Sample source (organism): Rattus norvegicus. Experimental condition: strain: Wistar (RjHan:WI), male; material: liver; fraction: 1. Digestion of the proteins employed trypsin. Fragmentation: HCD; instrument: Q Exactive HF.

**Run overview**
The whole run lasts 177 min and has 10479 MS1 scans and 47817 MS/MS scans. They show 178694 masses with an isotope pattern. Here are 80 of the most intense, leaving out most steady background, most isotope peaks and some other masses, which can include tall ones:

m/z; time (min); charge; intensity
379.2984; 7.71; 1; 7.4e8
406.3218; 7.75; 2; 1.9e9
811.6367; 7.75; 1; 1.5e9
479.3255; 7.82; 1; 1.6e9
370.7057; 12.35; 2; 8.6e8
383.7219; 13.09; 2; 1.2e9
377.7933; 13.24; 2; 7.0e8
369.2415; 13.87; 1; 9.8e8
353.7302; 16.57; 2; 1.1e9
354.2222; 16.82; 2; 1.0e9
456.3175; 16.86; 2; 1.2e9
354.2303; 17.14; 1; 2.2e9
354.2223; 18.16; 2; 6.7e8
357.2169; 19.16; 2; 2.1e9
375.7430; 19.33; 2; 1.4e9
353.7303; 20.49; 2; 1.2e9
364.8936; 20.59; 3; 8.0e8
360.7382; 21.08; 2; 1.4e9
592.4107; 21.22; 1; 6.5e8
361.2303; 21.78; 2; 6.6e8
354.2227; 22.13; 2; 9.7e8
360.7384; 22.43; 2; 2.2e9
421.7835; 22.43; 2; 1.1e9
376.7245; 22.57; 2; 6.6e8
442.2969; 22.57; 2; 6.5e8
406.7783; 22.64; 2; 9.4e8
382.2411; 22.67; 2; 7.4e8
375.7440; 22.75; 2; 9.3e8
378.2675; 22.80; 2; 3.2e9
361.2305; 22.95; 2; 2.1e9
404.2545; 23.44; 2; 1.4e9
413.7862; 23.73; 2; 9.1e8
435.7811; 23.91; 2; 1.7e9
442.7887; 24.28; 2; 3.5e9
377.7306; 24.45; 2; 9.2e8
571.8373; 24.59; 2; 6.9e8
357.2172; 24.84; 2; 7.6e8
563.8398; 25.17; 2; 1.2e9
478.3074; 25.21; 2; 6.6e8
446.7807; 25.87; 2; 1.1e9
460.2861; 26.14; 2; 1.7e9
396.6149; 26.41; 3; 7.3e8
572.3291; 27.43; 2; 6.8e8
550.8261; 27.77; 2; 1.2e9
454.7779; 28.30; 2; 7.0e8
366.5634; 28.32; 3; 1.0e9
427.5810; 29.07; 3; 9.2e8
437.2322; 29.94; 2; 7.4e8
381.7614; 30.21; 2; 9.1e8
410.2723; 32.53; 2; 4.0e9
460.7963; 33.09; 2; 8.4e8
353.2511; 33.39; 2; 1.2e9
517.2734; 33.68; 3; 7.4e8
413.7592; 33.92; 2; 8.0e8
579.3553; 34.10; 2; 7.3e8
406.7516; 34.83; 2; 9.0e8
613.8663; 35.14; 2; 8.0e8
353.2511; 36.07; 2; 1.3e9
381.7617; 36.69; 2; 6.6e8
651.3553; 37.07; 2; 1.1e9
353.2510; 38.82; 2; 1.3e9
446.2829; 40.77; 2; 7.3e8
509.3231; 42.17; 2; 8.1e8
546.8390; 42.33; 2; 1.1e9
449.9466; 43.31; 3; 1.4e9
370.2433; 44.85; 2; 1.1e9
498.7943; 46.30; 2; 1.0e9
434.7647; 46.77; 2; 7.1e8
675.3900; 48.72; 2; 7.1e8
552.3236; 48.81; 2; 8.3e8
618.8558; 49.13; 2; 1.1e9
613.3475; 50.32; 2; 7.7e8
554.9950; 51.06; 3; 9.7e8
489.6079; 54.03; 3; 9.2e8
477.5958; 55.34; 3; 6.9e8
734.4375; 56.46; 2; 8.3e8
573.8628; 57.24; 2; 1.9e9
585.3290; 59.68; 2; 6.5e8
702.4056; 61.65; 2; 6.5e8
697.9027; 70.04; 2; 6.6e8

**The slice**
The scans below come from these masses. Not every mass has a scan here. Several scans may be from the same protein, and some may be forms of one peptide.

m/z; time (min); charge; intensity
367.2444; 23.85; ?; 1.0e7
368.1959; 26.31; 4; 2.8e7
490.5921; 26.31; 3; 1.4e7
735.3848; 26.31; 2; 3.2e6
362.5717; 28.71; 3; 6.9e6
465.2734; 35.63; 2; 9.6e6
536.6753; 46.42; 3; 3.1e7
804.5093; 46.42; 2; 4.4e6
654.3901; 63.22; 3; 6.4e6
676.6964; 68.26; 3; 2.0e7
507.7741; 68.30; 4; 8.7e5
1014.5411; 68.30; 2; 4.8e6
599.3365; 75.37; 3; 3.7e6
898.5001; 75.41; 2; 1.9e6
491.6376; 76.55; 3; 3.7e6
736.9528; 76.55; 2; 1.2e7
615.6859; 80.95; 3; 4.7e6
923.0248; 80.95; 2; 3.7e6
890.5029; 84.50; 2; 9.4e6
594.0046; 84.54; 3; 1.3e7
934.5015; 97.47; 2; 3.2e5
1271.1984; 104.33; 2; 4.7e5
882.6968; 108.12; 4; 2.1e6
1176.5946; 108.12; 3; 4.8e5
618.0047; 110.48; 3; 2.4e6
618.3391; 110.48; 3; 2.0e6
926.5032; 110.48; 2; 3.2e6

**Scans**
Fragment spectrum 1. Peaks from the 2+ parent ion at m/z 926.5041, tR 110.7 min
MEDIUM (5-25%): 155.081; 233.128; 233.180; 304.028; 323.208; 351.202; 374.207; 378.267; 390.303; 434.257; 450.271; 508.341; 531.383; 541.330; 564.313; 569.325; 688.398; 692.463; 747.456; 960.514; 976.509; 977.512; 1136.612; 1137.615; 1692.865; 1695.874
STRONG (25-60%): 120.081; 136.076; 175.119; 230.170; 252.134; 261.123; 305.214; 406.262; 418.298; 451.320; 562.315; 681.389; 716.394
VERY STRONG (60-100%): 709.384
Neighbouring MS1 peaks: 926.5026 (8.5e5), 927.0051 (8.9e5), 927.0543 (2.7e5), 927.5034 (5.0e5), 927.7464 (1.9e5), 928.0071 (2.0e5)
ID: [+304.2071]-TYFPYLMATLTAR, good
Matched peaks: 120.08 [immonium F]; 136.08 [immonium Y]; 175.12 [y1+]; 305.21 [tag ion]; 374.21 [int(PYL)]; 378.27 [a1+]; 406.26 [b1+]; 541.33 [a2+]; 569.33 [b2+]; 688.40 [a3+]; 716.39 [b3+]; 976.51 [b5+]; 977.51 [b5+ isotope]; 1136.61 [y10+]

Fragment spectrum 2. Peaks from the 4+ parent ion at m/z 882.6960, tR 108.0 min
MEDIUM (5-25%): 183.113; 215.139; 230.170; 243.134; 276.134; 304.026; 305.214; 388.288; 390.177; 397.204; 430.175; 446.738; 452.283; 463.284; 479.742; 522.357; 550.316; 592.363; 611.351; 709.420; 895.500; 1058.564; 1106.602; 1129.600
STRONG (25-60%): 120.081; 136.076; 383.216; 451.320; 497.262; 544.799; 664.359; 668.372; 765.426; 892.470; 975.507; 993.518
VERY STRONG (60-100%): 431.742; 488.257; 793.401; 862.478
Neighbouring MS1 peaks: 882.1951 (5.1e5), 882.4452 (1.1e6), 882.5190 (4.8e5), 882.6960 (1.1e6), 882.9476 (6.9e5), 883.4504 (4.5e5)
ID: [+304.2071]-GTSNEVTLLELGC[+57.0215]GTGANFQFYPPGC[+57.0215]K[+304.2071] as its M+2 isotope, tentative; [+304.2071]-GTSNEVTLLELGC[+57.0215]GTGAN[+0.9840]FQFYPPGC[+57.0215]K[+304.2071] as its M+1 isotope, speculative; [+304.2071]-GTSNEVTLLELGC[+57.0215]GTGANFQ[+0.9840]FYPPGC[+57.0215]K[+304.2071] as its M+1 isotope, speculative
A deamidated peptide is hard to tell from a heavier isotope of the unmodified one.
Matched peaks, assuming the first: 120.08 [immonium F]; 136.08 [immonium Y]; 215.14 [int(TL)]; 243.13 [int(LE)]; 276.13 [int(FQ)]; 305.21 [tag ion]; 383.22 [y4++]; 390.18 [int(NFQ)]; 431.74 [y5++]; 451.32 [y1+]; 463.28 [b2+]; 550.32 [b3+]; 611.35 [y2+]; 664.36 [b4+]; 668.37 [y3+]; 765.43 [y4+]; 793.40 [b5+]; 862.48 [y5+]; 892.47 [b6+]; 975.51 [b7-H2O+]; 993.52 [b7+]; 1106.60 [b8+]

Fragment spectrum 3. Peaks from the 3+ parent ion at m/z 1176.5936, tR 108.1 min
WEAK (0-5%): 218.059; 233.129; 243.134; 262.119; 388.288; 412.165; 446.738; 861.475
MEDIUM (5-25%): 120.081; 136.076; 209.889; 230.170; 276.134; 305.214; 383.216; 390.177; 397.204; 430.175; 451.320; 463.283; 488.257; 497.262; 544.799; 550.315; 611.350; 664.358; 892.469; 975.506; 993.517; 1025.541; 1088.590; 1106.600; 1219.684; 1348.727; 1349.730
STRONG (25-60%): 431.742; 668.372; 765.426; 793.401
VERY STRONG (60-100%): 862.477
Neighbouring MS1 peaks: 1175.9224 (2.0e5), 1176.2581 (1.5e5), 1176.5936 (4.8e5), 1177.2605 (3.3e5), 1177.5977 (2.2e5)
ID: [+304.2071]-GTSNEVTLLELGC[+57.0215]GTGANFQFYPPGC[+57.0215]K[+304.2071] as its M+2 isotope, good; [+304.2071]-GTSNEVTLLELGC[+57.0215]GTGAN[+0.9840]FQFYPPGC[+57.0215]K[+304.2071] as its M+1 isotope, speculative
A deamidated peptide is hard to tell from a heavier isotope of the unmodified one.
Matched peaks, assuming the first: 120.08 [immonium F]; 136.08 [immonium Y]; 218.06 [int(GC[+57.0215])]; 243.13 [int(LE)]; 262.12 [int(NF)]; 276.13 [int(FQ)]; 305.21 [tag ion]; 383.22 [y4++]; 390.18 [int(NFQ)]; 412.17 [int(PPGC[+57.0215])]; 431.74 [y5++]; 451.32 [y1+]; 463.28 [b2+]; 550.32 [b3+]; 611.35 [y2+]; 664.36 [b4+]; 668.37 [y3+]; 765.43 [y4+]; 793.40 [b5+]; 862.48 [y5+]; 892.47 [b6+]; 975.51 [b7-H2O+]; 993.52 [b7+]; 1025.54 [y6+]; 1088.59 [b8-H2O+]; 1106.60 [b8+]; 1219.68 [b9+]; 1348.73 [b10+]; 1349.73 [b10+ isotope]

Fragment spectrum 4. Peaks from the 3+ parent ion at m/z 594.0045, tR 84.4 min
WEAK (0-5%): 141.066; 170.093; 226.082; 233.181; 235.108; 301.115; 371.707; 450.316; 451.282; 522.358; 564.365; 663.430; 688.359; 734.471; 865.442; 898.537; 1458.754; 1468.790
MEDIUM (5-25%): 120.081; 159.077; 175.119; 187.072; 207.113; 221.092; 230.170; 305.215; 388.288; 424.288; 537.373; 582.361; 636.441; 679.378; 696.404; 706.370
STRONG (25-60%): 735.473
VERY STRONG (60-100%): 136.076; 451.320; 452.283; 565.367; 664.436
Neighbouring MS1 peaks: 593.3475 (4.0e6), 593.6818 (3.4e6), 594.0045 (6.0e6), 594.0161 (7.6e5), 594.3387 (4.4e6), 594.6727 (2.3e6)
ID: [+304.2071]-FIVAYGENMK[+304.2071], firm
Matched peaks: 120.08 [immonium F]; 136.08 [immonium Y]; 159.08 [int(GE-CO)]; 187.07 [int(GE)]; 207.11 [int(AY-CO)]; 221.09 [int(YG)]; 235.11 [int(AY)]; 301.12 [int(GEN)]; 305.22 [tag ion]; 424.29 [a1+]; 451.32 [y1+]; 452.28 [b1+]; 537.37 [a2+]; 565.37 [b2+]; 582.36 [y2+]; 636.44 [a3+]; 664.44 [b3+]; 679.38 [y3-NH3+]; 696.40 [y3+]; 735.47 [b4+]; 865.44 [y5-NH3+]; 898.54 [b5+]

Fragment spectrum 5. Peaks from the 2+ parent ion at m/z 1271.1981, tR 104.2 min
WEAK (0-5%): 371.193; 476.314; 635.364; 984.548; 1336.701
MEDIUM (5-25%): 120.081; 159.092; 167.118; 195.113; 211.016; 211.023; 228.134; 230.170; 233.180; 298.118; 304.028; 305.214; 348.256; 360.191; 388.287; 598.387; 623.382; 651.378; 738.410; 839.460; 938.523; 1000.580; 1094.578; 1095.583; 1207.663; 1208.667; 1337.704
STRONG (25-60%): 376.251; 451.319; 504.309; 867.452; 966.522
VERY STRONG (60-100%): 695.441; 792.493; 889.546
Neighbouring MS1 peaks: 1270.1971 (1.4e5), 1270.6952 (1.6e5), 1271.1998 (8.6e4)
ID: [+304.2071]-AQFSEVQLEWQPPPFK[+304.2071] as its M+2 isotope, firm
Matched peaks: 120.08 [immonium F]; 159.09 [immonium W]; 167.12 [int(PP-CO)]; 195.11 [int(PP)]; 228.13 [int(VQ)]; 305.21 [tag ion]; 348.26 [a1+]; 371.19 [int(QLE)]; 376.25 [b1+]; 451.32 [y1+]; 476.31 [a2+]; 504.31 [b2+]; 598.39 [y2+]; 623.38 [a3+]; 651.38 [b3+]; 695.44 [y3+]; 738.41 [b4+]; 792.49 [y4+]; 839.46 [a5+]; 867.45 [b5+]; 889.55 [y5+]; 938.52 [a6+]; 966.52 [b6+]; 1000.58 [y6-NH3+]; 1094.58 [b7+]; 1095.58 [b7+ isotope]; 1207.66 [b8+]; 1208.67 [b8+ isotope]; 1336.70 [b9+]; 1337.70 [b9+ isotope]

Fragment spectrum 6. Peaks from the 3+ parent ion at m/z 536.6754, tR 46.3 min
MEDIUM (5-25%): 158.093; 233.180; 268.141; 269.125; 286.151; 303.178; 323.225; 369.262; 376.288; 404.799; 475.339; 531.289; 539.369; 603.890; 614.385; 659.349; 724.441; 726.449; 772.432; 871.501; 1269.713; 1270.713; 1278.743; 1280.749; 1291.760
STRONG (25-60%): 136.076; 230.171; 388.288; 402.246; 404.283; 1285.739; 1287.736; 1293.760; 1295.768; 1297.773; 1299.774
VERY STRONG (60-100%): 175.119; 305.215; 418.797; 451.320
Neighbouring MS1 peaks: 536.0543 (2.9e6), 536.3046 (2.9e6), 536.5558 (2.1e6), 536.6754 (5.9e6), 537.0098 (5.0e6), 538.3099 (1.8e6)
ID: [+304.2071]-K[+304.2071]VLQEVQR, firm
Matched peaks: 158.09 [y1-NH3+]; 175.12 [y1+]; 286.15 [y2-NH3+]; 303.18 [y2+]; 305.22 [tag ion]; 369.26 [b1++]; 402.25 [y3+]; 418.80 [b2++]; 475.34 [b3++]; 531.29 [y4+]; 539.37 [b4++]; 603.89 [b5++]; 659.35 [y5+]; 772.43 [y6+]; 871.50 [y7+]

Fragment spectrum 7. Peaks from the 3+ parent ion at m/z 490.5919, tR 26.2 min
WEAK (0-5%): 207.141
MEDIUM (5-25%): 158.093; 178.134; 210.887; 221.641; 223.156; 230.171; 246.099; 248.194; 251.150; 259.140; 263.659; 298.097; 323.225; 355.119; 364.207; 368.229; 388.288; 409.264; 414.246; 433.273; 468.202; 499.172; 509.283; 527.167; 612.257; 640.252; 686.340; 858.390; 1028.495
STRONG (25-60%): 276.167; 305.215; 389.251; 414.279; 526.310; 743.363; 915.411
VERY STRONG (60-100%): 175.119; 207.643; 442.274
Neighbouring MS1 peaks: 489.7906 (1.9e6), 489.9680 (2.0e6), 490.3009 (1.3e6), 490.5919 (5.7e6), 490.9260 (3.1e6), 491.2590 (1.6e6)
ID: [+304.2071]-HIGDGC[+57.0215]HLTR, firm
Matched peaks: 158.09 [y1-NH3+]; 175.12 [y1+]; 221.64 [b1++]; 223.16 [int(HL-CO)]; 251.15 [int(HL)]; 259.14 [y2-NH3+]; 263.66 [y4++]; 276.17 [y2+]; 298.10 [int(C[+57.0215]H)]; 305.22 [tag ion]; 355.12 [int(GC[+57.0215]H)]; 364.21 [b4++]; 389.25 [y3+]; 414.28 [a1+]; 442.27 [b1+]; 468.20 [int(GC[+57.0215]HL)]; 509.28 [y4-NH3+]; 526.31 [y4+]; 686.34 [y5+]; 743.36 [y6+]; 858.39 [y7+]; 915.41 [y8+]; 1028.50 [y9+]

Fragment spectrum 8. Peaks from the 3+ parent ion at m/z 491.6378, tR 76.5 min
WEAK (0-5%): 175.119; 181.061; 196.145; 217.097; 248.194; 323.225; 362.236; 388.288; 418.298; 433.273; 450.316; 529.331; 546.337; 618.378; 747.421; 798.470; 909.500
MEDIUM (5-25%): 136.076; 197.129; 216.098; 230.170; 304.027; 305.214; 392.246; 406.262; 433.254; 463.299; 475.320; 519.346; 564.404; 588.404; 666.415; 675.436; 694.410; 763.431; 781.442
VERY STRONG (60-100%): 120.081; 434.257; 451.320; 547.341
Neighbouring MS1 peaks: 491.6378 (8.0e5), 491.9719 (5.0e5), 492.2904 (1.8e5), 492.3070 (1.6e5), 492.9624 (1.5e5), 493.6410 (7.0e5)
ID: [+304.2071]-ELFSQIK[+304.2071], firm
Matched peaks: 120.08 [immonium F]; 216.10 [int(SQ)]; 305.21 [tag ion]; 406.26 [a1+]; 434.26 [b1+]; 451.32 [y1+]; 519.35 [a2+]; 529.33 [b2-H2O+]; 547.34 [b2+]; 564.40 [y2+]; 666.42 [a3+]; 675.44 [y3-NH3+]; 694.41 [b3+]; 763.43 [b4-H2O+]; 781.44 [b4+]; 909.50 [b5+]

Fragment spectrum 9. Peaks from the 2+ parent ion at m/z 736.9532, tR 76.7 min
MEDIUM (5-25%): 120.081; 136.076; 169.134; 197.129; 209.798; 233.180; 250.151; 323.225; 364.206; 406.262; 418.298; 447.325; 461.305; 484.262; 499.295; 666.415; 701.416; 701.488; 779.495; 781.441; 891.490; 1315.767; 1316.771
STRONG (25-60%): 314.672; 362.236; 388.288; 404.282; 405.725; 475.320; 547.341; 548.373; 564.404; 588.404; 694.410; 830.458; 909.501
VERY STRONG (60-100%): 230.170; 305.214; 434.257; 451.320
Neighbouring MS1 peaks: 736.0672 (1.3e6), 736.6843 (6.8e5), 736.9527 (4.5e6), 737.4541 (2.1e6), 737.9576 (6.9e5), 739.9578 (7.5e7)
Same neutral mass as scan 8, at another charge and at about the same time. Recurring here: that scan's b1+, b2+, b3+, b4+, b5+, y1+ and y2+.
ID: [+304.2071]-ELFSQIK[+304.2071], firm
Matched peaks: 120.08 [immonium F]; 305.21 [tag ion]; 406.26 [a1+]; 434.26 [b1+]; 451.32 [y1+]; 547.34 [b2+]; 564.40 [y2+]; 666.42 [a3+]; 694.41 [b3+]; 779.50 [y4+]; 781.44 [b4+]; 891.49 [b5-H2O+]; 909.50 [b5+]

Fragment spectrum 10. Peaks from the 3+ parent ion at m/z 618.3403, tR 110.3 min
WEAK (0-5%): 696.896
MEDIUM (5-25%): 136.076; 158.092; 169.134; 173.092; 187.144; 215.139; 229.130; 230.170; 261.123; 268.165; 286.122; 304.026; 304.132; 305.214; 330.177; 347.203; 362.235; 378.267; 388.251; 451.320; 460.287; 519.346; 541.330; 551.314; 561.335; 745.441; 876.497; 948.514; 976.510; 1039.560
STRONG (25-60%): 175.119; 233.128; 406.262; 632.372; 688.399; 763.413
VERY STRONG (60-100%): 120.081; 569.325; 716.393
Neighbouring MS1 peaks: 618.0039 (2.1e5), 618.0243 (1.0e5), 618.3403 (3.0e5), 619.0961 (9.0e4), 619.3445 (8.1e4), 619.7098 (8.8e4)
ID: [+304.2071]-TYFPYLMATLTAR as its M+1 isotope, firm
Matched peaks: 120.08 [immonium F]; 136.08 [immonium Y]; 158.09 [y1-NH3+]; 173.09 [int(AT)]; 175.12 [y1+]; 187.14 [int(TL-CO)]; 215.14 [int(TL)]; 229.13 [y2-NH3+]; 233.13 [int(PY-CO)]; 261.12 [int(PY)]; 286.12 [int(MAT-H2O)]; 304.13 [int(MAT)]; 305.21 [tag ion]; 330.18 [y3-NH3+]; 347.20 [y3+]; 378.27 [a1+]; 406.26 [b1+]; 460.29 [y4+]; 541.33 [a2+]; 551.31 [b2-H2O+]; 561.34 [y5+]; 569.33 [b2+]; 632.37 [y6+]; 688.40 [a3+]; 716.39 [b3+]; 763.41 [y7+]; 876.50 [y8+]; 948.51 [a5+]; 976.51 [b5+]; 1039.56 [y9+]

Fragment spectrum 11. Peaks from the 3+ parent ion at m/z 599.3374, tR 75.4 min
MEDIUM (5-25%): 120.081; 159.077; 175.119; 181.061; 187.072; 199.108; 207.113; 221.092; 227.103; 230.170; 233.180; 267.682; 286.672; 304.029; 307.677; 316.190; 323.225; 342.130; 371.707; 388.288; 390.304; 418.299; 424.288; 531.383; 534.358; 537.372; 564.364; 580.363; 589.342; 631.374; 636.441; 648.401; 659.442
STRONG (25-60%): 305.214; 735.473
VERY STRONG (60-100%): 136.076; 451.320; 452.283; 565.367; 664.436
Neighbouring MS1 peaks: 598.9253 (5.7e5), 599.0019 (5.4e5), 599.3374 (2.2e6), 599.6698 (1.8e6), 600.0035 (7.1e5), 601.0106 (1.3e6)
Relative to scan 4, the neutral mass is about 16.00 Da heavier. Recurring here: that scan's b1+, b2+, b3+, b4+ and y1+.
ID: [+304.2071]-FIVAYGENM[+15.9949]K[+304.2071], good
Matched peaks: 120.08 [immonium F]; 136.08 [immonium Y]; 159.08 [int(GE-CO)]; 187.07 [int(GE)]; 221.09 [int(YG)]; 305.21 [tag ion]; 424.29 [a1+]; 451.32 [y1+]; 452.28 [b1+]; 534.36 [y2-CH4SO+]; 537.37 [a2+]; 565.37 [b2+]; 636.44 [a3+]; 648.40 [y3-CH4SO+]; 664.44 [b3+]; 735.47 [b4+]

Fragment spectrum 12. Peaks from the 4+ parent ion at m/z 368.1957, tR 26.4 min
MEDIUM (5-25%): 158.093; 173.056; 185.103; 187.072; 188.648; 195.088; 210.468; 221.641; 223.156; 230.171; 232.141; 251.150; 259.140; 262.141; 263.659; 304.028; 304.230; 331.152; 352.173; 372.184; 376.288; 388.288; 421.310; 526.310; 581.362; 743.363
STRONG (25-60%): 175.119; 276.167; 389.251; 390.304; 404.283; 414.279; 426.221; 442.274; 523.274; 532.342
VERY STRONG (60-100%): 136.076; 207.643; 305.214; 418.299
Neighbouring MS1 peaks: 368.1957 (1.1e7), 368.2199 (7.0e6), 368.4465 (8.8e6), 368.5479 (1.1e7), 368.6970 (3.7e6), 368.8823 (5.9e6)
Same neutral mass as scan 7, in a different charge state and at about the same time. Recurring here: scan 7's b1+, b1++, y1+, y2+, y3+, y4+, y4++ and y6+.
ID: [+304.2071]-HIGDGC[+57.0215]HLTR, firm
Matched peaks: 158.09 [y1-NH3+]; 175.12 [y1+]; 221.64 [b1++]; 259.14 [y2-NH3+]; 263.66 [y4++]; 276.17 [y2+]; 305.21 [tag ion]; 372.18 [y6++]; 389.25 [y3+]; 414.28 [a1+]; 442.27 [b1+]; 526.31 [y4+]; 743.36 [y6+]

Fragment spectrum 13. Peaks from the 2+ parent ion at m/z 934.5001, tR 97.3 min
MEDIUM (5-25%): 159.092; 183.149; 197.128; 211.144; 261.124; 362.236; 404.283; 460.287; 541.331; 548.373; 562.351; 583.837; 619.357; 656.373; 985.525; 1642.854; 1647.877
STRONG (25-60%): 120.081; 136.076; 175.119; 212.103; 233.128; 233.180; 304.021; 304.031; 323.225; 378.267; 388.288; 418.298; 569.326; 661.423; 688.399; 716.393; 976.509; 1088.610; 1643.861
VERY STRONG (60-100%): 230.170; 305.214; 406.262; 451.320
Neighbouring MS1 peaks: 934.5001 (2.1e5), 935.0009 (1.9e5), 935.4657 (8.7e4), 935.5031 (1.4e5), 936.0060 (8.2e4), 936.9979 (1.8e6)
Against scan 1, this peptide measures about 15.99 Da heavier. The peaks in common include scan 1's b1+, b2+, b3+, b5+ and y1+.
ID: [+304.2071]-TYFPYLM[+15.9949]ATLTAR, firm
Matched peaks: 120.08 [immonium F]; 136.08 [immonium Y]; 175.12 [y1+]; 305.21 [tag ion]; 378.27 [a1+]; 406.26 [b1+]; 460.29 [y4+]; 541.33 [a2+]; 569.33 [b2+]; 688.40 [a3+]; 716.39 [b3+]; 976.51 [b5+]; 1088.61 [y10-CH4SO+]

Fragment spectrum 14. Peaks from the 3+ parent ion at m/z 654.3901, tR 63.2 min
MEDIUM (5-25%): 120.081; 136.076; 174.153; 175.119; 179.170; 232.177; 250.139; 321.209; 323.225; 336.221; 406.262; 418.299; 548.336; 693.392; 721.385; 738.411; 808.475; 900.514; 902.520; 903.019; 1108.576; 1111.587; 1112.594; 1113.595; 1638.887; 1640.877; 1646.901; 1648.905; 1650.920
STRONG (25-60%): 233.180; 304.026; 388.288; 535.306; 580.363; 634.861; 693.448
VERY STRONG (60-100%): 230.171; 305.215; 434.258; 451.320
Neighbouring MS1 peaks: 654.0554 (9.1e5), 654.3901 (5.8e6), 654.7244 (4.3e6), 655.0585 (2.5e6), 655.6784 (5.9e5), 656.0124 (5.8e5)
ID: [+304.2071]-ETWK[+304.2071]DIEK[+304.2071], firm
Matched peaks: 305.22 [tag ion]; 406.26 [a1+]; 434.26 [b1+]; 451.32 [y1+]; 535.31 [b2+]; 580.36 [y2+]; 634.86 [b5++]; 693.39 [a3+]; 693.45 [y3+]; 721.39 [b3+]; 808.48 [y4+]

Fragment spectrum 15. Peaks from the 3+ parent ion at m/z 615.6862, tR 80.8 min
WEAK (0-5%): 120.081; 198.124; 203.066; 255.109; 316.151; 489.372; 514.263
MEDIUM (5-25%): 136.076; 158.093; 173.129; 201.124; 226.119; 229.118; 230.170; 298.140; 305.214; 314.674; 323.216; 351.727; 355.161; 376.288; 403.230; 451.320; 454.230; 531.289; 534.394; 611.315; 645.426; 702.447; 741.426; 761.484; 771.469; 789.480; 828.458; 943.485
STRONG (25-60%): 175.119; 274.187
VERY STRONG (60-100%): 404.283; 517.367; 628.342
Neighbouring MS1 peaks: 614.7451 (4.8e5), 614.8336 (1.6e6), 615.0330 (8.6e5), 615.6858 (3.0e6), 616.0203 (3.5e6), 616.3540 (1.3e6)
ID: [+304.2071]-VIQGSLDSLPQEVR, firm
Matched peaks: 158.09 [y1-NH3+]; 173.13 [int(SL-CO)]; 175.12 [y1+]; 198.12 [int(PQ-CO)]; 201.12 [int(SL)]; 203.07 [int(DS)]; 226.12 [int(PQ)]; 229.12 [int(LD)]; 274.19 [y2+]; 298.14 [int(SLD-H2O)]; 305.21 [tag ion]; 314.67 [y5++]; 316.15 [int(SLD)]; 355.16 [int(PQE)]; 376.29 [a1+]; 403.23 [y3+]; 404.28 [b1+]; 454.23 [int(PQEV)]; 489.37 [a2+]; 514.26 [y4-NH3+]; 517.37 [b2+]; 531.29 [y4+]; 611.32 [y5-NH3+]; 628.34 [y5+]; 645.43 [b3+]; 702.45 [b4+]; 741.43 [y6+]; 761.48 [a5+]; 771.47 [b5-H2O+]; 789.48 [b5+]; 828.46 [y7+]; 943.49 [y8+]

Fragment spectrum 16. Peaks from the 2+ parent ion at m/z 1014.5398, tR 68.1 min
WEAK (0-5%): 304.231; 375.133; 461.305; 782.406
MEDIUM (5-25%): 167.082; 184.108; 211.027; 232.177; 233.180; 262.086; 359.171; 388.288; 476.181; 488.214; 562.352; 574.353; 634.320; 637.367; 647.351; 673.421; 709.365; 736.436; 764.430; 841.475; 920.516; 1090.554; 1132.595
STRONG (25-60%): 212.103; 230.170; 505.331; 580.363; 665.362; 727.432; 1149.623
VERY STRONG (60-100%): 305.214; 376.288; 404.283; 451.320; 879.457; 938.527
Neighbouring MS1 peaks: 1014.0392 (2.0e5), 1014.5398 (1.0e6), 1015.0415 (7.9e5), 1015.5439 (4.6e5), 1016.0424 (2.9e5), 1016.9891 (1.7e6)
ID: [+304.2071]-VTC[+57.0215]VDPNPNFEK[+304.2071], firm
Matched peaks: 184.11 [int(PN-CO)]; 212.10 [int(PN)]; 262.09 [int(TC[+57.0215])]; 305.21 [tag ion]; 359.17 [int(PNF)]; 375.13 [int(C[+57.0215]VD)]; 376.29 [a1+]; 404.28 [b1+]; 451.32 [y1+]; 476.18 [int(TC[+57.0215]VD)]; 488.21 [int(PNFE)]; 505.33 [b2+]; 562.35 [y2-H2O+]; 580.36 [y2+]; 637.37 [a3+]; 647.35 [b3-H2O+]; 665.36 [b3+]; 727.43 [y3+]; 736.44 [a4+]; 764.43 [b4+]; 841.48 [y4+]; 879.46 [b5+]; 920.52 [y5-H2O+]; 938.53 [y5+]; 1090.55 [b7+]; 1132.60 [y7-NH3+]; 1149.62 [y7+]

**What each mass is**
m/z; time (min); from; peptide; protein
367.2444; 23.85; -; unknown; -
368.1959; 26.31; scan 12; [+304.2071]-HIGDGC[+57.0215]HLTR; Tmt1b
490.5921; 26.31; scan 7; [+304.2071]-HIGDGC[+57.0215]HLTR; Tmt1b
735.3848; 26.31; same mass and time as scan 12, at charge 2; [+304.2071]-HIGDGC[+57.0215]HLTR; Tmt1b
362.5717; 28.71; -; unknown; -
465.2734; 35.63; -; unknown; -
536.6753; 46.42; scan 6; [+304.2071]-K[+304.2071]VLQEVQR; Tmt1b
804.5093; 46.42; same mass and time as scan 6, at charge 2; [+304.2071]-K[+304.2071]VLQEVQR; Tmt1b
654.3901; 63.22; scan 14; [+304.2071]-ETWK[+304.2071]DIEK[+304.2071]; Tmt1b
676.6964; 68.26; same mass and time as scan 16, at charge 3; [+304.2071]-VTC[+57.0215]VDPNPNFEK[+304.2071]; Tmt1b
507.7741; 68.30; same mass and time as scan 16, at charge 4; [+304.2071]-VTC[+57.0215]VDPNPNFEK[+304.2071]; Tmt1b
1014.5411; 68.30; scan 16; [+304.2071]-VTC[+57.0215]VDPNPNFEK[+304.2071]; Tmt1b
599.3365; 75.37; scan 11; [+304.2071]-FIVAYGENM[+15.9949]K[+304.2071]; Tmt1b
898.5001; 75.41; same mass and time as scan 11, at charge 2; [+304.2071]-FIVAYGENM[+15.9949]K[+304.2071]; Tmt1b
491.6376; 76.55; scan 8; [+304.2071]-ELFSQIK[+304.2071]; Tmt1b
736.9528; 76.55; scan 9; [+304.2071]-ELFSQIK[+304.2071]; Tmt1b
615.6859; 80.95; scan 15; [+304.2071]-VIQGSLDSLPQEVR; Pck1
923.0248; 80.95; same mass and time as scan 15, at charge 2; [+304.2071]-VIQGSLDSLPQEVR; Pck1
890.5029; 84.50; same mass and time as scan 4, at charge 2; [+304.2071]-FIVAYGENMK[+304.2071]; Tmt1b
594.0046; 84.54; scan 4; [+304.2071]-FIVAYGENMK[+304.2071]; Tmt1b
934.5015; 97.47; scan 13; [+304.2071]-TYFPYLM[+15.9949]ATLTAR; Tmt1b
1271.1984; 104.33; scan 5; [+304.2071]-AQFSEVQLEWQPPPFK[+304.2071] as its M+2 isotope; Tmt1b
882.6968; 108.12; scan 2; [+304.2071]-GTSNEVTLLELGC[+57.0215]GTGANFQFYPPGC[+57.0215]K[+304.2071] as its M+2 isotope (uncertain); Tmt1b
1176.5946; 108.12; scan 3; [+304.2071]-GTSNEVTLLELGC[+57.0215]GTGANFQFYPPGC[+57.0215]K[+304.2071] as its M+2 isotope; Tmt1b
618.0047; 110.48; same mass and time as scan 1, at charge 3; [+304.2071]-TYFPYLMATLTAR; Tmt1b
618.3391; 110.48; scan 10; [+304.2071]-TYFPYLMATLTAR as its M+1 isotope; Tmt1b
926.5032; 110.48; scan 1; [+304.2071]-TYFPYLMATLTAR; Tmt1b

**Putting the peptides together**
- Scans 1, 2, 3, 4, 5, 6, 7, 8, 9, 10, 11, 12, 13, 14 and 16: 9 peptides of Thiol S-methyltransferase TMT1B (Tmt1b, Q562C4). These scans cover residues 34-46, 57-63, 67-105, 122-131, 155-162 and 197-230 of its 244 residues.